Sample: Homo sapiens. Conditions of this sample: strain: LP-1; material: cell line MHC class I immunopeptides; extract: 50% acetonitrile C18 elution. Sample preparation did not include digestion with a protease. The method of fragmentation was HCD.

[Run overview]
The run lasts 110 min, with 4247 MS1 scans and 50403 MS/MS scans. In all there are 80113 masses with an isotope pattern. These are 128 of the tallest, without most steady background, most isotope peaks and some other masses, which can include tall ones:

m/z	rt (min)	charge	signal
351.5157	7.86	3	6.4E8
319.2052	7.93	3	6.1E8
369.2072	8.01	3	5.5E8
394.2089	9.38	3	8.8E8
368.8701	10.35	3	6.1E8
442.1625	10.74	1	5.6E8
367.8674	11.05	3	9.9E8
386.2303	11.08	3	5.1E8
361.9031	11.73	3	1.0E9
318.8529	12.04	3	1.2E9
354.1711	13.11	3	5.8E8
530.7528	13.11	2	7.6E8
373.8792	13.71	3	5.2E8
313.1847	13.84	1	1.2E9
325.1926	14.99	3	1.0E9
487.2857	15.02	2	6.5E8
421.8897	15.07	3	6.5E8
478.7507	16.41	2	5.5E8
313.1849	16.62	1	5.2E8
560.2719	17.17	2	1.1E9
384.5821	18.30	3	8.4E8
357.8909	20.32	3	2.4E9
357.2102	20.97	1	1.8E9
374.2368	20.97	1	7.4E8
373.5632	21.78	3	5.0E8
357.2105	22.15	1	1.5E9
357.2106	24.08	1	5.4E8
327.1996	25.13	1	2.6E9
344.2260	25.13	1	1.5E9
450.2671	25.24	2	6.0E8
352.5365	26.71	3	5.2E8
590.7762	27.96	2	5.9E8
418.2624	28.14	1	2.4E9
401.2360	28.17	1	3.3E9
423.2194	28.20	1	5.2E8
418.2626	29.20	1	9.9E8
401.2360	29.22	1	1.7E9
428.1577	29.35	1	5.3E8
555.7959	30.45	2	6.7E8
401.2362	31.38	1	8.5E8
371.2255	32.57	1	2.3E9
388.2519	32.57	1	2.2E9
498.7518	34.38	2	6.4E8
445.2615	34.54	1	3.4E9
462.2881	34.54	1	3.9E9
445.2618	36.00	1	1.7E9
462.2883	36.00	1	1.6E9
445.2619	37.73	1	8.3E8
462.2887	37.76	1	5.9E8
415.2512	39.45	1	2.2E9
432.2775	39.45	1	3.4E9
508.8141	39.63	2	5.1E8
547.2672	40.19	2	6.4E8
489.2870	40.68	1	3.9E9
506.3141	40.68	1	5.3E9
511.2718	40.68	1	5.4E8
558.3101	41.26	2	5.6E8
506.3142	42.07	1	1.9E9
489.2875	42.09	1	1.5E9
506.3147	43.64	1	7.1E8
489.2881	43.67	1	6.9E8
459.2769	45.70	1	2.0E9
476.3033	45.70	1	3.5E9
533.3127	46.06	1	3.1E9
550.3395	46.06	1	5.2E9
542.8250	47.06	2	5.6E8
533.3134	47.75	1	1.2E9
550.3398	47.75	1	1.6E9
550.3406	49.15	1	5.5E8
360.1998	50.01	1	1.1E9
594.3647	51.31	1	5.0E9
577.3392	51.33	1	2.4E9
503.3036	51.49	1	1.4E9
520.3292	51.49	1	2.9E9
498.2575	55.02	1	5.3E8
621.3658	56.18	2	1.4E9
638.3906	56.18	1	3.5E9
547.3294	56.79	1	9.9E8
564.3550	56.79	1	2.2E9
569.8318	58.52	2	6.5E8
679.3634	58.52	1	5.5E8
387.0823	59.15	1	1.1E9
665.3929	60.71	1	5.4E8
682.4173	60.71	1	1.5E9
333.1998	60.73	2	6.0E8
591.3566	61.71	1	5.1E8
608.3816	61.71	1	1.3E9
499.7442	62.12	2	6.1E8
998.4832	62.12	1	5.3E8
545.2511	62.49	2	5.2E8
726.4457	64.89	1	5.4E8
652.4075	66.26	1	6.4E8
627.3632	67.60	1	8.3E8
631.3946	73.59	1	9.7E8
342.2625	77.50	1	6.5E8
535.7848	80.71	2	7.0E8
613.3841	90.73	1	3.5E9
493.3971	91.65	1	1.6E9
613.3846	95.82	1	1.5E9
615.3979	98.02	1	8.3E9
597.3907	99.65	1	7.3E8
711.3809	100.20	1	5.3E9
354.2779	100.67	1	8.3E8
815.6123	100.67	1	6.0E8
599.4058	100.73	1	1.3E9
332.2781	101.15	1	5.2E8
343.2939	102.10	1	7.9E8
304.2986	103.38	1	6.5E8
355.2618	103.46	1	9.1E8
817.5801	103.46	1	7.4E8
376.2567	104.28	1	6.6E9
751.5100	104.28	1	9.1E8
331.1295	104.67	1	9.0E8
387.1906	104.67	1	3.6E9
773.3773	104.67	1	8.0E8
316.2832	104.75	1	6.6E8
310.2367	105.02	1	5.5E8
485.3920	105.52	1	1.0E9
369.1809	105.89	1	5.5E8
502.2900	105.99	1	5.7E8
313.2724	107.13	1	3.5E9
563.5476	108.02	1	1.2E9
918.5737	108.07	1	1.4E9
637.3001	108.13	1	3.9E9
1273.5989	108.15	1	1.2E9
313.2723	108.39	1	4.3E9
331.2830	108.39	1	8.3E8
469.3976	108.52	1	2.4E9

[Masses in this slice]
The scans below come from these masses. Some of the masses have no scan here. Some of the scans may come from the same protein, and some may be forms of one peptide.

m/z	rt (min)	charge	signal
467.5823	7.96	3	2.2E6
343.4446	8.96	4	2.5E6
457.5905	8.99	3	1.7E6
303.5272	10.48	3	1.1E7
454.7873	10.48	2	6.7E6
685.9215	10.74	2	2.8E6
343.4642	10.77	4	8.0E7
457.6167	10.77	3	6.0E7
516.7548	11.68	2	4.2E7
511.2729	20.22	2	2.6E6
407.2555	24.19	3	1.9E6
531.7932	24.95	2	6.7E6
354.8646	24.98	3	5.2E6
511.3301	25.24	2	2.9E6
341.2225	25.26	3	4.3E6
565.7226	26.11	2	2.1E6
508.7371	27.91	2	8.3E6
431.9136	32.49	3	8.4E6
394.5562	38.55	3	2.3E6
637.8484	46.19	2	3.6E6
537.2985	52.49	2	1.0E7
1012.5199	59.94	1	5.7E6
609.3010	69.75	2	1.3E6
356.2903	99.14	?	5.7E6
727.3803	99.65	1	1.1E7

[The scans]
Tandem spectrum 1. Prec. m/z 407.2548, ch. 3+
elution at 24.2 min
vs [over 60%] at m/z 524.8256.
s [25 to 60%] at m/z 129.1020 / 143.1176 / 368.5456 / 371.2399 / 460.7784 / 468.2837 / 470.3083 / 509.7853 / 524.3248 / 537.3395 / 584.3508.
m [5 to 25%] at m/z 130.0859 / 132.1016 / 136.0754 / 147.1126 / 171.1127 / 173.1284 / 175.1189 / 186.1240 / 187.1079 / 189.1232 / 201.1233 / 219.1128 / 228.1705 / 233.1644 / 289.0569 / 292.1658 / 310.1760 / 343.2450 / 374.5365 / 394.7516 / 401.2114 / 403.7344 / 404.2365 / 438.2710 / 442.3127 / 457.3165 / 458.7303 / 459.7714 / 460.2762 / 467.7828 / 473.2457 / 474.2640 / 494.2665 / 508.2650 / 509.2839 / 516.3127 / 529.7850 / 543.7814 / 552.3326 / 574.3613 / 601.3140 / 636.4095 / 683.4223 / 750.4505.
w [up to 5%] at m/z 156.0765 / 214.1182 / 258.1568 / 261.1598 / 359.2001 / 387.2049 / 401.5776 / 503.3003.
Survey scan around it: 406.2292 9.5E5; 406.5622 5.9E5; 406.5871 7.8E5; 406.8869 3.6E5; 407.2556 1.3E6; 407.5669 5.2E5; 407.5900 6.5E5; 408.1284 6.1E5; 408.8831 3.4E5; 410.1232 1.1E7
Possible peptides:
  RTLVNVVKYK | 99%
Source protein: General transcription factor IIE subunit 1 (GTF2E1, P29083)
Labelled peaks: 129.1020 (y1-H2O+), 130.0859 (y1-NH3+), 136.0754 (Y immonium), 147.1126 (y1+), 186.1240 (b3++), 258.1568 (b2+), 292.1658 (y2-H2O+), 310.1760 (y2+), 343.2450 (a3+), 371.2399 (b3+), 401.5776 (precursor-NH3+++), 438.2710 (y3+), 442.3127 (a4+), 470.3083 (b4+), 537.3395 (y4+), 584.3508 (b5+), 636.4095 (y5+), 683.4223 (b6+), 750.4505 (y6+)

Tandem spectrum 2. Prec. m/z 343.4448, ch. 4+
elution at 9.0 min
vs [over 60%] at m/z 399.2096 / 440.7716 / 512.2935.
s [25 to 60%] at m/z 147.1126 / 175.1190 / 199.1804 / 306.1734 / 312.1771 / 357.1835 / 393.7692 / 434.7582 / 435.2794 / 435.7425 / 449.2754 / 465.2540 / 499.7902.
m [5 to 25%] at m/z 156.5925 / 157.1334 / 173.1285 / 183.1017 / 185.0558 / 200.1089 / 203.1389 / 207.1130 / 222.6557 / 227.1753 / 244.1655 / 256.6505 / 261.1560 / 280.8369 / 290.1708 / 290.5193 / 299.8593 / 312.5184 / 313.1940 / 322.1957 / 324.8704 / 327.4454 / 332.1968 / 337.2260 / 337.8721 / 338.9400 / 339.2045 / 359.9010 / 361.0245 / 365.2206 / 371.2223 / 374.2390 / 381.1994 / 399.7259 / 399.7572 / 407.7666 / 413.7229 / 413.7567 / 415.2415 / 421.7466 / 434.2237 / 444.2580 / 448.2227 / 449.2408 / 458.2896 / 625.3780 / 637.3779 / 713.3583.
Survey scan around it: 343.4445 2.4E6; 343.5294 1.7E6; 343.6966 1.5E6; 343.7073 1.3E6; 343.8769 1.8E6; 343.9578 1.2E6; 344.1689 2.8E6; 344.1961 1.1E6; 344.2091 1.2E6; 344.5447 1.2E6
Possible peptides:
  DNM(+15.99)KKIILSHR | 99%
Source protein: Monoacylglycerol lipase ABHD2 (ABHD2, P08910)
Labelled peaks: 156.5925 (y2++), 175.1190 (y1+), 200.1089 (y3++), 256.6505 (y4++), 312.1771 (y2+), 313.1940 (y5++), 327.4454 (precursor-CH4SO++++), 338.9400 (precursor-H2O++++), 381.1994 (y3-H2O+), 399.2096 (y3+), 512.2935 (y4+), 625.3780 (y5+)

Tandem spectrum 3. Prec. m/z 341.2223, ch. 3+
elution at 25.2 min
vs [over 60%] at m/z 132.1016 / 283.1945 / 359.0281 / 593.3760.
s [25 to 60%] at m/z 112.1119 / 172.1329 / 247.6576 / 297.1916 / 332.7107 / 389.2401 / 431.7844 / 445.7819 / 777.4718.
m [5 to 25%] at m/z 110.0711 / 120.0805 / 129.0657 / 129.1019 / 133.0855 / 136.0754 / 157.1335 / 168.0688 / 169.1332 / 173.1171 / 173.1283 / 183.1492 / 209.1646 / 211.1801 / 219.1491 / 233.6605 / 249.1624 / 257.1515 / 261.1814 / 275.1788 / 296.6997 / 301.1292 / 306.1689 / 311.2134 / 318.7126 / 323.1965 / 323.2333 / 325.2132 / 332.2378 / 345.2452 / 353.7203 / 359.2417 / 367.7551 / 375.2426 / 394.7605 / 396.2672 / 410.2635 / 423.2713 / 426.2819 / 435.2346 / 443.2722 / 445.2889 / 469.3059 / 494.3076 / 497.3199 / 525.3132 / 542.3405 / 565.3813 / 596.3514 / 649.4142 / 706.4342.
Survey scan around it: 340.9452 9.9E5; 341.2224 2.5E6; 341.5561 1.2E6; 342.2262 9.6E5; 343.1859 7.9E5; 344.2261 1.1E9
Possible peptides:
  LPRKPVAGAL | 90%
Source protein: COP9 signalosome complex subunit 8 (COPS8, Q99627)
Labelled peaks: 132.1016 (y1+), 183.1492 (a2+), 296.6997 (b5++), 410.2635 (b8++), 445.7819 (b9++)

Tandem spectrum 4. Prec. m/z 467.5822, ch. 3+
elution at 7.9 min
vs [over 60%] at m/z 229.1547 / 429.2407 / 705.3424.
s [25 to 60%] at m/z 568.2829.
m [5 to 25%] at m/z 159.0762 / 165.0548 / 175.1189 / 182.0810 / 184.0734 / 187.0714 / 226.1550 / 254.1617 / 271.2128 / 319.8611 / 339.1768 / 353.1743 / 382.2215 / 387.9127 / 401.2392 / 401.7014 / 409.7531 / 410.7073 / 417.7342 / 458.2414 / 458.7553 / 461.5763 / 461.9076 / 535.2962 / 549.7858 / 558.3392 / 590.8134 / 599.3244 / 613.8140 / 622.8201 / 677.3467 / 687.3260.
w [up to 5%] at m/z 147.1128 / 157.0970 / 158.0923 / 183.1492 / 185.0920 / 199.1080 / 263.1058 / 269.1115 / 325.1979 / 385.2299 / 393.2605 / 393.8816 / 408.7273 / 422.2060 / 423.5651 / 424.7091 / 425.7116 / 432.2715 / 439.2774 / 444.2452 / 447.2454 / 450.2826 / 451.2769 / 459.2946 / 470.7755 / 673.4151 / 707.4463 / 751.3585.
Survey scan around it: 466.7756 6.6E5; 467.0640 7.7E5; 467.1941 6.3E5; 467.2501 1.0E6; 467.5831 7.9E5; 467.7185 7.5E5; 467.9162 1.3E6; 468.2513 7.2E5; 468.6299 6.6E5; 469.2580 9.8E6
Possible peptides:
  DAQERSRAALQR | 90%
Source protein: E3 ubiquitin-protein ligase ARIH1 (ARIH1, Q9Y4X5)
Labelled peaks: 158.0923 (y1-NH3+), 159.0762 (a2+), 175.1189 (y1+), 187.0714 (b2+), 401.2392 (y7++), 422.2060 (b7++), 429.2407 (y11+++), 461.5763 (precursor-H2O+++), 461.9076 (precursor-NH3+++), 470.7755 (y8-NH3++), 535.2962 (y9-NH3++), 549.7858 (b10++), 558.3392 (y5+), 599.3244 (y10-NH3++), 613.8140 (b11++)

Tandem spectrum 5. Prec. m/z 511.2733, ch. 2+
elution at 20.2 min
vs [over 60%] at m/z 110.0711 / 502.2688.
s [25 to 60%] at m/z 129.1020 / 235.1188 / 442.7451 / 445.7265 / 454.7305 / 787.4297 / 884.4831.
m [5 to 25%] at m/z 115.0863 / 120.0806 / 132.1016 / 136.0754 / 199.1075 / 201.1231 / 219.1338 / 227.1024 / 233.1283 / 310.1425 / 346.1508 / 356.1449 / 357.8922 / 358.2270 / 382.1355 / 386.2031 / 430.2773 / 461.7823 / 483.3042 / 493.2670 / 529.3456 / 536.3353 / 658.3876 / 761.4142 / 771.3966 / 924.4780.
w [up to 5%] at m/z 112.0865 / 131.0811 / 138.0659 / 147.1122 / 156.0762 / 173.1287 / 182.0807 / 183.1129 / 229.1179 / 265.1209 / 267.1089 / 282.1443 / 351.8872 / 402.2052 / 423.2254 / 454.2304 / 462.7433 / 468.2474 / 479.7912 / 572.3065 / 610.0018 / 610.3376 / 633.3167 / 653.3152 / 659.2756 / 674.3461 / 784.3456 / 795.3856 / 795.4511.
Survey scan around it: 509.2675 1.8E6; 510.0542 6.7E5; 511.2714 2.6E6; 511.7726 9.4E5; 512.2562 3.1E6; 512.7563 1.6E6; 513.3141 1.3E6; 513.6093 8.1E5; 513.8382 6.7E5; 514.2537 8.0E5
Possible peptides:
  HPEEVAARL | 99%
Source protein: Ribonucleoprotein PTB-binding 2 (RAVER2, Q9HCJ3)
Labelled peaks: 110.0711 (H immonium), 112.0865 (R-NH3 immonium), 132.1016 (y1+), 199.1075 (int. PE-CO), 201.1231 (int. EV-CO), 227.1024 (int. PE), 229.1179 (int. EV), 235.1188 (b2+), 346.1508 (b3-H2O+), 356.1449 (int. PEE), 430.2773 (y4+), 442.7451 (y8++), 445.7265 (b8++), 502.2688 (precursor-H2O++), 529.3456 (y5+), 658.3876 (y6+), 787.4297 (y7+), 884.4831 (y8+)

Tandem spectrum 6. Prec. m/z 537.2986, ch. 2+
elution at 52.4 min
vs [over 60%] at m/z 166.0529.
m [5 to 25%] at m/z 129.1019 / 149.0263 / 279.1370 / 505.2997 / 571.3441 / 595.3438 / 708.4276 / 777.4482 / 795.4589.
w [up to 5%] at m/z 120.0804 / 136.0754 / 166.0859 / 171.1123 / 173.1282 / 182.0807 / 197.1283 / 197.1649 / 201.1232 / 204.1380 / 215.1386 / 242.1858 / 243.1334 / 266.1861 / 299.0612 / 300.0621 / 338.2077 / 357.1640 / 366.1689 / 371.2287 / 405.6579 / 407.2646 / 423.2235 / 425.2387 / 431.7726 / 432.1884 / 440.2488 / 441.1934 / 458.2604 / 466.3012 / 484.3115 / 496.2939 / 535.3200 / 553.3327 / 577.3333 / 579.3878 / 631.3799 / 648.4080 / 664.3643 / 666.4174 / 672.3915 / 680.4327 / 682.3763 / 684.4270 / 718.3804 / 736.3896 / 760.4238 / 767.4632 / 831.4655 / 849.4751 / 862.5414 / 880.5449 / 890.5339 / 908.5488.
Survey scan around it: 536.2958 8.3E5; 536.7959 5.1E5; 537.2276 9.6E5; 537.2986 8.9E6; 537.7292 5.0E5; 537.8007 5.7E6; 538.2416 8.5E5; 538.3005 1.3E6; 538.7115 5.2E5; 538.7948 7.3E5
Possible peptides:
  (-17.03)-QLIKLTDIM(+15.99) | 40%
  (-17.03)-QLKILTDIM(+15.99) | 35%
The peaks leave doubt about the order of one residue pair.
Labelled peaks (first sequence): 166.0529 (y1+), 197.1283 (a2+), 215.1386 (y2-CH4SO+), 242.1858 (int. IK), 279.1370 (y2+), 338.2077 (b3+), 425.2387 (y7++), 458.2604 (int. KLTD), 466.3012 (b4+), 505.2997 (precursor-CH4SO++), 579.3878 (b5+), 672.3915 (y6-CH4SO+), 680.4327 (b6+), 718.3804 (y6-H2O+), 736.3896 (y6+), 767.4632 (a7+), 777.4482 (b7-H2O+), 795.4589 (b7+), 831.4655 (y7-H2O+), 849.4751 (y7+), 880.5449 (a8+), 890.5339 (b8-H2O+), 908.5488 (b8+)

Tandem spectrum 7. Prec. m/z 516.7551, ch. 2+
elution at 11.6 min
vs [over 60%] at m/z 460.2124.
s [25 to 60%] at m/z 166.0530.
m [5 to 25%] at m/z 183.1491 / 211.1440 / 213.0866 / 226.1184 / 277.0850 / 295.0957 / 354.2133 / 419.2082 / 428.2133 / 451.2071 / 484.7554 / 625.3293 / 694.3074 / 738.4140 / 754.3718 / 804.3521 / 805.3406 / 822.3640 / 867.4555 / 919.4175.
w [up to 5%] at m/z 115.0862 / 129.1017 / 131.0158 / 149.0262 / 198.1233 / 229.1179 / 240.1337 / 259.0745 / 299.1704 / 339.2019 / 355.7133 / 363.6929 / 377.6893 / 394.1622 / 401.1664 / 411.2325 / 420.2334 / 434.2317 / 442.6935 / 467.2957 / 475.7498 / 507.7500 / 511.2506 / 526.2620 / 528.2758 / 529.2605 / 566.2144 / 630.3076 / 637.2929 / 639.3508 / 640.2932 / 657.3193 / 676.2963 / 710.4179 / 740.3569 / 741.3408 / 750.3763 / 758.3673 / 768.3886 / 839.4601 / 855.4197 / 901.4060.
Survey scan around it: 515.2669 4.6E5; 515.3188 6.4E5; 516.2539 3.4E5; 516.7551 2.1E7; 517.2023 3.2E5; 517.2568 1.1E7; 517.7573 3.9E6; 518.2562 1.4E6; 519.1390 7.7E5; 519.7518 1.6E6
Possible peptides:
  LPQKGDVEM(+15.99) | 99%
Source protein: DNA (cytosine-5)-methyltransferase 1 (DNMT1, P26358)
Labelled peaks: 166.0530 (y1+), 183.1491 (a2+), 198.1233 (int. PQ-CO), 211.1440 (b2+), 226.1184 (int. PQ), 229.1179 (int. VE), 277.0850 (y2-H2O+), 295.0957 (y2+), 339.2019 (b3+), 354.2133 (int. PQK), 394.1622 (y3+), 401.1664 (int. GDVE), 411.2325 (int. PQKG), 428.2133 (y8-CH4SO++), 434.2317 (b8++), 451.2071 (y8-H2O++), 460.2124 (y8++), 467.2957 (b4+), 484.7554 (precursor-CH4SO++), 507.7500 (precursor-H2O++), 526.2620 (int. PQKGD), 566.2144 (y5+), 625.3293 (int. PQKGDV), 630.3076 (y6-CH4SO+), 639.3508 (b6+), 676.2963 (y6-H2O+), 694.3074 (y6+), 710.4179 (a7+), 738.4140 (b7+), 758.3673 (y7-CH4SO+), 804.3521 (y7-H2O+), 805.3406 (y7-NH3+), 822.3640 (y7+), 839.4601 (a8+), 855.4197 (y8-CH4SO+), 867.4555 (b8+), 901.4060 (y8-H2O+), 919.4175 (y8+)

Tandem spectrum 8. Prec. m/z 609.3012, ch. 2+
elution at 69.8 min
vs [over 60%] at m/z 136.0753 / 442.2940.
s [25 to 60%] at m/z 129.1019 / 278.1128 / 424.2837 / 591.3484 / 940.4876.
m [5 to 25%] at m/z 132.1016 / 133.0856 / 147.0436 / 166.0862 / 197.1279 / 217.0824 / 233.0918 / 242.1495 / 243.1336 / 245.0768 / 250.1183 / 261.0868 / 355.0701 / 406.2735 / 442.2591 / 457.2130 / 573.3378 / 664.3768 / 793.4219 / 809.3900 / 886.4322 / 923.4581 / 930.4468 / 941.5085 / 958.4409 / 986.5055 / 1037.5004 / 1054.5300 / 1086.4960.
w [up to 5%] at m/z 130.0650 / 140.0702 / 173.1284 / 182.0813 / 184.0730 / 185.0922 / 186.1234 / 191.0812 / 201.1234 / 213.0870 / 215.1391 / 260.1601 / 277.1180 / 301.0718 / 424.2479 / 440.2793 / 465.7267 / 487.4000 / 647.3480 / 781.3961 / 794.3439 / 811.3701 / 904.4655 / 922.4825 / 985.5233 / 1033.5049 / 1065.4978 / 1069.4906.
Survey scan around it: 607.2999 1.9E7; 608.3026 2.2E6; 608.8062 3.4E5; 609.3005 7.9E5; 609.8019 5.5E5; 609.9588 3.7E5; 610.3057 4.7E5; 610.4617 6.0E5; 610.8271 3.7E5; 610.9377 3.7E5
Possible peptides:
  YNFERTFQL | 99%
Source protein: Laminin subunit alpha-5 (LAMA5, O15230)
Labelled peaks: 132.1016 (y1+), 136.0753 (Y immonium), 242.1495 (y2-H2O+), 243.1336 (y2-NH3+), 250.1183 (a2+), 260.1601 (y2+), 261.0868 (b2-NH3+), 277.1180 (int. FE), 278.1128 (b2+), 647.3480 (y5-NH3+), 664.3768 (y5+), 793.4219 (y6+), 794.3439 (b6-NH3+), 811.3701 (b6+), 922.4825 (y7-H2O+), 923.4581 (y7-NH3+), 930.4468 (a7+), 940.4876 (y7+), 958.4409 (b7+), 1037.5004 (y8-NH3+), 1054.5300 (y8+), 1086.4960 (b8+)

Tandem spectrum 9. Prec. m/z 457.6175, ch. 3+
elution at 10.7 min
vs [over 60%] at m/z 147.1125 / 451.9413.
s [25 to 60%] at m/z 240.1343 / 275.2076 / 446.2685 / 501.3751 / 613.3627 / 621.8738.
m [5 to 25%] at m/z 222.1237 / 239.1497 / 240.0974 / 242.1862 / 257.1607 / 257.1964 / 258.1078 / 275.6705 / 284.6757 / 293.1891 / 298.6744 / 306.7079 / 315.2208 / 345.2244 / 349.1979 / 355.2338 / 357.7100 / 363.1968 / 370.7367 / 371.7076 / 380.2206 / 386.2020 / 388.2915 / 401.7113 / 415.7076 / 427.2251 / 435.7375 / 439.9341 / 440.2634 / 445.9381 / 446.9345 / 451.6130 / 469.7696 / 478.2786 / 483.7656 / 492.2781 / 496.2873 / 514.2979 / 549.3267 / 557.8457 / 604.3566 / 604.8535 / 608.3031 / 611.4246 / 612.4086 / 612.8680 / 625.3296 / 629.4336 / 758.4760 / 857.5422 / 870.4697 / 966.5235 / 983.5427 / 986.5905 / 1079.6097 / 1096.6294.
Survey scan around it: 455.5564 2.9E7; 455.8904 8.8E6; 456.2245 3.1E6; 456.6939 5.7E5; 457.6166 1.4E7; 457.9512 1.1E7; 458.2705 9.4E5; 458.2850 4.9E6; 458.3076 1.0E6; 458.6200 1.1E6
Possible peptides:
  KQKEVEQLIKK | 99%
Source protein: Proteasome subunit alpha type-4 (PSMA4, P25789)
Labelled peaks: 147.1125 (y1+), 239.1497 (b2-H2O+), 240.0974 (int. EQ-H2O), 240.1343 (b2-NH3+), 242.1862 (int. IK), 257.1607 (b2+), 257.1964 (y2-H2O+), 258.1078 (int. EQ), 275.2076 (y2+), 298.6744 (b5-NH3++), 306.7079 (y5-NH3++), 315.2208 (y5++), 355.2338 (int. QLI), 363.1968 (b6-NH3++), 370.7367 (y6-H2O++), 371.7076 (b6++), 386.2020 (int. QKE), 388.2915 (y3+), 427.2251 (b7-NH3++), 435.7375 (b7++), 451.6130 (precursor-H2O+++), 451.9413 (precursor-NH3+++), 483.7656 (b8-NH3++), 492.2781 (b8++), 496.2873 (b4-H2O+), 501.3751 (y4+), 514.2979 (b4+), 549.3267 (y9-NH3++), 557.8457 (y9++), 604.3566 (b10-NH3++), 612.4086 (y5-NH3+), 612.8680 (b10++), 613.3627 (b5+), 621.8738 (y10++), 629.4336 (y5+), 758.4760 (y6+), 857.5422 (y7+), 870.4697 (b7+), 966.5235 (b8-NH3+), 983.5427 (b8+), 986.5905 (y8+), 1079.6097 (b9-NH3+), 1096.6294 (b9+)

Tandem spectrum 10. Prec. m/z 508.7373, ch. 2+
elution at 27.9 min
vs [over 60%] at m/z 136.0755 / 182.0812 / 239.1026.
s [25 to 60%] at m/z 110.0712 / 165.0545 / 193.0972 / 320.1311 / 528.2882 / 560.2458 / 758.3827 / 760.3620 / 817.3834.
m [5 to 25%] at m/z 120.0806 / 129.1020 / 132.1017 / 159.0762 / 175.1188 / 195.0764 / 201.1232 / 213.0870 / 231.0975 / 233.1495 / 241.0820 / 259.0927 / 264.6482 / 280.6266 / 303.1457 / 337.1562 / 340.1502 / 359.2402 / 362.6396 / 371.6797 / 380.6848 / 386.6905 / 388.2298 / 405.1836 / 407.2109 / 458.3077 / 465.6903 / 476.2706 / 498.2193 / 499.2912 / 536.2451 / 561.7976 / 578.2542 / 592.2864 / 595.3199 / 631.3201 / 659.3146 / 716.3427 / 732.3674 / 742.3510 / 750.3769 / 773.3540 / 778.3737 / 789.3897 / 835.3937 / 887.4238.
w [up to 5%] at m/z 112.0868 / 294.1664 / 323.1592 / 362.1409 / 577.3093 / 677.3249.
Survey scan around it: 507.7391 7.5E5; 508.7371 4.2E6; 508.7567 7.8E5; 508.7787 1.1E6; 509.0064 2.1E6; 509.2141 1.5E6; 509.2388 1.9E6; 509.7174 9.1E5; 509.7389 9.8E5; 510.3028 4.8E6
Possible peptides:
  EEYRVTGY | 99%
Source protein: Nucleosome-remodeling factor subunit BPTF (BPTF, Q12830)
Labelled peaks: 112.0868 (R-NH3 immonium), 136.0755 (Y immonium), 159.0762 (int. TG), 182.0812 (y1+), 201.1232 (int. VT), 231.0975 (a2+), 239.1026 (y2+), 241.0820 (b2-H2O+), 259.0927 (b2+), 280.6266 (b4-H2O++), 340.1502 (y3+), 380.6848 (b6-H2O++), 560.2458 (b4-H2O+), 577.3093 (y5-H2O+), 578.2542 (b4+), 595.3199 (y5+), 659.3146 (b5-H2O+), 677.3249 (b5+), 750.3769 (a6+), 758.3827 (y6+), 760.3620 (b6-H2O+), 778.3737 (b6+), 817.3834 (b7-H2O+), 835.3937 (b7+), 887.4238 (y7+)

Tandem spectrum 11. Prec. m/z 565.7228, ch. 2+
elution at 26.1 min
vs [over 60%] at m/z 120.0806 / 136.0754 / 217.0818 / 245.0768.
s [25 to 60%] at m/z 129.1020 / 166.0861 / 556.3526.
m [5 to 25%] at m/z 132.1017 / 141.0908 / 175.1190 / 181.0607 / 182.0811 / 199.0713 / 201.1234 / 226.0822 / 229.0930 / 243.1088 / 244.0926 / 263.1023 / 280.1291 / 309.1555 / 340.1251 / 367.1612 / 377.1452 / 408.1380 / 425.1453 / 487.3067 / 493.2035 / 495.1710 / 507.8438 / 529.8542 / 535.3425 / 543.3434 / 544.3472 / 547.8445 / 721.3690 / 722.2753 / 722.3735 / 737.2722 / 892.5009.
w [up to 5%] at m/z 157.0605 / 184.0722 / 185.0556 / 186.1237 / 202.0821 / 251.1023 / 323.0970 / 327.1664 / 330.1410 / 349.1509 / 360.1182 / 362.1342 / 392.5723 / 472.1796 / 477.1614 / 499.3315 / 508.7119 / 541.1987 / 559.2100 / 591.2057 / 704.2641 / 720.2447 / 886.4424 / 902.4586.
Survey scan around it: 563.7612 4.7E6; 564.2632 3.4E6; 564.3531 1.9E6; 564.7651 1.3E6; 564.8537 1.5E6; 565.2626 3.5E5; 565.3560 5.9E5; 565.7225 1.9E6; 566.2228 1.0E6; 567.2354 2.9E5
Possible peptides:
  DEYSNQNNF | 99%
Source protein: Major prion protein (PRNP, P04156)
Labelled peaks: 120.0806 (F immonium), 136.0754 (Y immonium), 166.0861 (y1+), 184.0722 (int. SN-H2O), 202.0821 (int. SN), 217.0818 (a2+), 229.0930 (int. NN), 243.1088 (int. NQ), 245.0768 (b2+), 251.1023 (int. YS), 263.1023 (y2-NH3+), 280.1291 (y2+), 330.1410 (int. SNQ), 377.1452 (y3-NH3+), 408.1380 (b3+), 477.1614 (b4-H2O+), 493.2035 (int. YSNQ), 495.1710 (b4+), 591.2057 (b5-H2O+), 720.2447 (b6-NH3+), 737.2722 (b6+)

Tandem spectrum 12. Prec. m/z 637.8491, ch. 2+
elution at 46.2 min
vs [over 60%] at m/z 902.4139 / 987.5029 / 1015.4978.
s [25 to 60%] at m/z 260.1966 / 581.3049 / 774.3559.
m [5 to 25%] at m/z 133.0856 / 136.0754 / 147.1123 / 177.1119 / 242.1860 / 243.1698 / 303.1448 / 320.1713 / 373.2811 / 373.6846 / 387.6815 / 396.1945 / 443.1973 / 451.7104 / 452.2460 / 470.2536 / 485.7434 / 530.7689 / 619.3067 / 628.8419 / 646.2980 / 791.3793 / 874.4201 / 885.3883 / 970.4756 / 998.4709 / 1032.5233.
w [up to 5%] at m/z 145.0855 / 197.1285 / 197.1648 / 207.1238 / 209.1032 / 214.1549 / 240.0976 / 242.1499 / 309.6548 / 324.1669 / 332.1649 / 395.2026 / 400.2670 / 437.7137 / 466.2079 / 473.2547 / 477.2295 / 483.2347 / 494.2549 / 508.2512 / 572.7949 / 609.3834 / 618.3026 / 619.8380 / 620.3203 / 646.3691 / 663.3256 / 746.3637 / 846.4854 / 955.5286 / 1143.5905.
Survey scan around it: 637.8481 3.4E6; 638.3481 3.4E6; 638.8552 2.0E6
Possible peptides:
  YRYYQQLKL | 99%
Source protein: Equilibrative nucleoside transporter 1 (SLC29A1, Q99808)
Labelled peaks: 136.0754 (Y immonium), 214.1549 (int. QL-CO), 242.1499 (int. QL), 242.1860 (y2-H2O+), 243.1698 (y2-NH3+), 260.1966 (y2+), 303.1448 (b2-NH3+), 320.1713 (b2+), 373.2811 (y3+), 387.6815 (b5++), 443.1973 (b6-NH3++), 451.7104 (b6++), 466.2079 (b3-NH3+), 483.2347 (b3+), 508.2512 (b7++), 618.3026 (a4+), 628.8419 (precursor-H2O++), 646.2980 (b4+), 746.3637 (a5+), 774.3559 (b5+), 874.4201 (a6+), 885.3883 (b6-NH3+), 902.4139 (b6+), 955.5286 (y7+), 987.5029 (a7+), 998.4709 (b7-NH3+), 1015.4978 (b7+), 1143.5905 (b8+)

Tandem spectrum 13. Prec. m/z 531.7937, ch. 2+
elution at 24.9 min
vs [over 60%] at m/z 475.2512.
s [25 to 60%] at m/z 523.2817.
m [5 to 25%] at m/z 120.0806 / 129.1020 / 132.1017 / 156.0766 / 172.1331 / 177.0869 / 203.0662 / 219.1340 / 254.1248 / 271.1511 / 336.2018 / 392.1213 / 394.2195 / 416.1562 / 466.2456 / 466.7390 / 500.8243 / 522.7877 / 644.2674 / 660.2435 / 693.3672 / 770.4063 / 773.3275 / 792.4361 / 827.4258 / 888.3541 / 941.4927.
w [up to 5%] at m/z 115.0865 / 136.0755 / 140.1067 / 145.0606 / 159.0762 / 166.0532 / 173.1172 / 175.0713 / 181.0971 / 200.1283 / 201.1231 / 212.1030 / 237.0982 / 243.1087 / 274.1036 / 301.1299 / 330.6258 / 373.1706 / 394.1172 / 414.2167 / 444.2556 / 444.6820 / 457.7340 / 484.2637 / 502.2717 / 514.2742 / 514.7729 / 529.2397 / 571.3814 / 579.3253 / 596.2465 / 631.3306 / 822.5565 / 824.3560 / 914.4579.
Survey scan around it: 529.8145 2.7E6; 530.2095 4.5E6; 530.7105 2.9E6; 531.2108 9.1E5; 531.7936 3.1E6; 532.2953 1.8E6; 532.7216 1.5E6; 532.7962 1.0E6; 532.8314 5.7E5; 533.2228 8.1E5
Possible peptides:
  NRVNFRGSL | 99%
Source protein: Transcription initiation factor IIA subunit 2 (GTF2A2, P52657)
Labelled peaks: 120.0806 (F immonium), 132.1017 (y1+), 201.1231 (y2-H2O+), 219.1340 (y2+), 254.1248 (b2-NH3+), 271.1511 (b2+), 394.2195 (b6++), 414.2167 (b7-NH3++), 457.7340 (b8-NH3++), 466.2456 (b8++), 484.2637 (b4+), 522.7877 (precursor-H2O++), 523.2817 (precursor-NH3++), 579.3253 (y5+), 631.3306 (b5+), 693.3672 (y6+), 770.4063 (b6-NH3+), 792.4361 (y7+), 827.4258 (b7-NH3+), 914.4579 (b8-NH3+)

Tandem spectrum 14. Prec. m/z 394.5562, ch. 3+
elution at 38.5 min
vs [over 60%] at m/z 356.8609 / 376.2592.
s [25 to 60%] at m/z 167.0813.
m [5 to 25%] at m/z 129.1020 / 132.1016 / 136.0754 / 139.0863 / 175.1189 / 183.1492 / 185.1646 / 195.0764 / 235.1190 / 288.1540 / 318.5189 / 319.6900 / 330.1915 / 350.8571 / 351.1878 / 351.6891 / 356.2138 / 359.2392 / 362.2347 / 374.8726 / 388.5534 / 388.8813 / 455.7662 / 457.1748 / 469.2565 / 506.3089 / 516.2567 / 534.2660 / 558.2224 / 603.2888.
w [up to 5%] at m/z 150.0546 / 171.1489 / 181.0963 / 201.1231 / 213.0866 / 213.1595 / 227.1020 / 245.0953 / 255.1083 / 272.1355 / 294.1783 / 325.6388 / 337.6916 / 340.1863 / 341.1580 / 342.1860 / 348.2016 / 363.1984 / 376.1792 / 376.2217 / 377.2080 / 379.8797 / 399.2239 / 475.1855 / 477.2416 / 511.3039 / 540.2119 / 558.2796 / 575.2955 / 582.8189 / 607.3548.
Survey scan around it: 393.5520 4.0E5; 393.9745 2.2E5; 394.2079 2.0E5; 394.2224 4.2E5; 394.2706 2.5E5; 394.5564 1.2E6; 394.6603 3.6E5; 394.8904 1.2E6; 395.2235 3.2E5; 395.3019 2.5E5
Possible peptides:
  DRFRTFARL | 90%
Source protein: Chromodomain-helicase-DNA-binding protein 8 (CHD8, Q9HCK8)
Labelled peaks: 132.1016 (y1+), 255.1083 (b2-NH3+), 272.1355 (b2+), 288.1540 (b4++), 356.2138 (y8+++), 359.2392 (y3+), 388.5534 (precursor-H2O+++), 388.8813 (precursor-NH3+++), 455.7662 (y7++), 506.3089 (y4+), 558.2796 (b4-NH3+), 575.2955 (b4+), 607.3548 (y5+)

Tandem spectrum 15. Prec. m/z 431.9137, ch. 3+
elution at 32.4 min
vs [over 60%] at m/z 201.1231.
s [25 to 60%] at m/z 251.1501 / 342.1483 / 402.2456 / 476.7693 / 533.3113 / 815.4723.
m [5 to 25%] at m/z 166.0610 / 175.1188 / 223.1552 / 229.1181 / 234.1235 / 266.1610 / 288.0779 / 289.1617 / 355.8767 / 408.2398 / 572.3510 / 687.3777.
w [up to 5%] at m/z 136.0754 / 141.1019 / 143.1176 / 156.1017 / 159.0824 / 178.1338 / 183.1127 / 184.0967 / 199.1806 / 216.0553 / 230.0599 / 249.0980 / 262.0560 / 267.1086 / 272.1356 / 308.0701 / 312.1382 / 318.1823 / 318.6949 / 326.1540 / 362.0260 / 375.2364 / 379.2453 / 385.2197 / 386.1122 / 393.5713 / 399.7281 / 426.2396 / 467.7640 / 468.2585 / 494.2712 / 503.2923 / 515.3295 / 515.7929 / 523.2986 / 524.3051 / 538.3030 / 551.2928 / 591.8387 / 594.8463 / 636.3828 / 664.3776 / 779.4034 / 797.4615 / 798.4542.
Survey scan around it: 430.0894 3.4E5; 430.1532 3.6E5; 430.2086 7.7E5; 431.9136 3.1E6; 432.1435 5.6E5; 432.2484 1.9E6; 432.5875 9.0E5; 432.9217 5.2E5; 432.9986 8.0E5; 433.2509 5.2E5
Possible peptides:
  DILHKDGIINR | 99%
Source protein: Bifunctional coenzyme A synthase (COASY, Q13057)
Labelled peaks: 175.1188 (y1+), 201.1231 (a2+), 223.1552 (int. LH-CO), 229.1181 (b2+), 251.1501 (int. LH), 266.1610 (int. HK), 272.1356 (y2-NH3+), 289.1617 (y2+), 318.1823 (y8+++), 355.8767 (y9+++), 379.2453 (int. LHK), 385.2197 (y3-NH3+), 393.5713 (y10+++), 399.7281 (y7-NH3++), 402.2456 (y3+), 408.2398 (y7++), 426.2396 (precursor-NH3+++), 467.7640 (y8-H2O++), 468.2585 (y8-NH3++), 476.7693 (y8++), 494.2712 (int. LHKD), 503.2923 (b9++), 515.3295 (y4+), 524.3051 (y9-H2O++), 533.3113 (y9++), 572.3510 (y5+), 687.3777 (y6+), 779.4034 (b7+), 797.4615 (y7-H2O+), 815.4723 (y7+)

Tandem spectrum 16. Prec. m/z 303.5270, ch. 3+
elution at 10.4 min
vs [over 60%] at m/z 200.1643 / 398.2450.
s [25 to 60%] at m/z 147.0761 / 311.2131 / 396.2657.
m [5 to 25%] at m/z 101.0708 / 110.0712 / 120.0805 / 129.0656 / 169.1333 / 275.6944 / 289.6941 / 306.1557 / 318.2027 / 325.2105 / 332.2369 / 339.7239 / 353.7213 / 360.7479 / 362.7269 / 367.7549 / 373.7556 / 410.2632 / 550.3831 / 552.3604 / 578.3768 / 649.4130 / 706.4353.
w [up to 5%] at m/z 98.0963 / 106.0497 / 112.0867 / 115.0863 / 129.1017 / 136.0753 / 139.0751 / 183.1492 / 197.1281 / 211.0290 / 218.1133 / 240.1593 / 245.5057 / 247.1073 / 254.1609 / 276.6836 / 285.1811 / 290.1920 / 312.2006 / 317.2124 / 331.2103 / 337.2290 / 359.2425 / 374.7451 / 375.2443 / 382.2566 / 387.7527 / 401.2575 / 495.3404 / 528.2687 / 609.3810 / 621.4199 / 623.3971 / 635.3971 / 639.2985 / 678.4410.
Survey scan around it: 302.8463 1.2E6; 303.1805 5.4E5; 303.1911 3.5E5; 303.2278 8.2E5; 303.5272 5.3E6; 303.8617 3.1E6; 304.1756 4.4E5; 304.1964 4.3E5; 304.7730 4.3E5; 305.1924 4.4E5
Possible peptides:
  PRKPVAGAL | 85%
Labelled peaks: 112.0867 (R-NH3 immonium), 240.1593 (b4++), 254.1609 (b2+), 289.6941 (b5++), 325.2105 (b6++), 353.7213 (b7++), 382.2566 (b3+), 550.3831 (a5+), 578.3768 (b5+), 621.4199 (a6+), 649.4130 (b6+), 678.4410 (a7+), 706.4353 (b7+)

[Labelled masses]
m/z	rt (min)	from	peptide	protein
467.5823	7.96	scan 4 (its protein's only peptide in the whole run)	DAQERSRAALQR	ARIH1 (rests on one peptide)
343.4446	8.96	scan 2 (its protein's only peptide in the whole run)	DNM(+15.99)KKIILSHR	ABHD2 (rests on one peptide)
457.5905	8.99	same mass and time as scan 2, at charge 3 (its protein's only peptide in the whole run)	DNM(+15.99)KKIILSHR	ABHD2 (rests on one peptide)
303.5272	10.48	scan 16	PRKPVAGAL	-
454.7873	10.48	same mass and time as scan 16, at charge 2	PRKPVAGAL	-
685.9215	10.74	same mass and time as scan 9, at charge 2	KQKEVEQLIKK	PSMA4
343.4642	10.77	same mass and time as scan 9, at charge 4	KQKEVEQLIKK	PSMA4
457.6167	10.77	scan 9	KQKEVEQLIKK	PSMA4
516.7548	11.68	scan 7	LPQKGDVEM(+15.99)	DNMT1
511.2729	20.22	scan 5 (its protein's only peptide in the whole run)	HPEEVAARL	RAVER2 (rests on one peptide)
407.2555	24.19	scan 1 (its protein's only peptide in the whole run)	RTLVNVVKYK	GTF2E1 (rests on one peptide)
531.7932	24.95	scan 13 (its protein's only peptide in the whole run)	NRVNFRGSL	GTF2A2 (rests on one peptide)
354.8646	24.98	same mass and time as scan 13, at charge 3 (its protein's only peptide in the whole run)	NRVNFRGSL	GTF2A2 (rests on one peptide)
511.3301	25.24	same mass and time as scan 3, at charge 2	LPRKPVAGAL	COPS8
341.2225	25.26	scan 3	LPRKPVAGAL	COPS8
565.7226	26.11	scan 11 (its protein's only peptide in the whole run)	DEYSNQNNF	PRNP (rests on one peptide)
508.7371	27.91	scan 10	EEYRVTGY	BPTF
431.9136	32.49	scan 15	DILHKDGIINR	COASY
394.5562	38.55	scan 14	DRFRTFARL	CHD8
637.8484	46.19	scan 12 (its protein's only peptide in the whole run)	YRYYQQLKL	SLC29A1 (rests on one peptide)
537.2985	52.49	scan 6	(-17.03)-QLIKLTDIM(+15.99) (only a guess)	-
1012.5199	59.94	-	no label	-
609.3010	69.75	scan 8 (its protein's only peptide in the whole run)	YNFERTFQL	LAMA5 (rests on one peptide)
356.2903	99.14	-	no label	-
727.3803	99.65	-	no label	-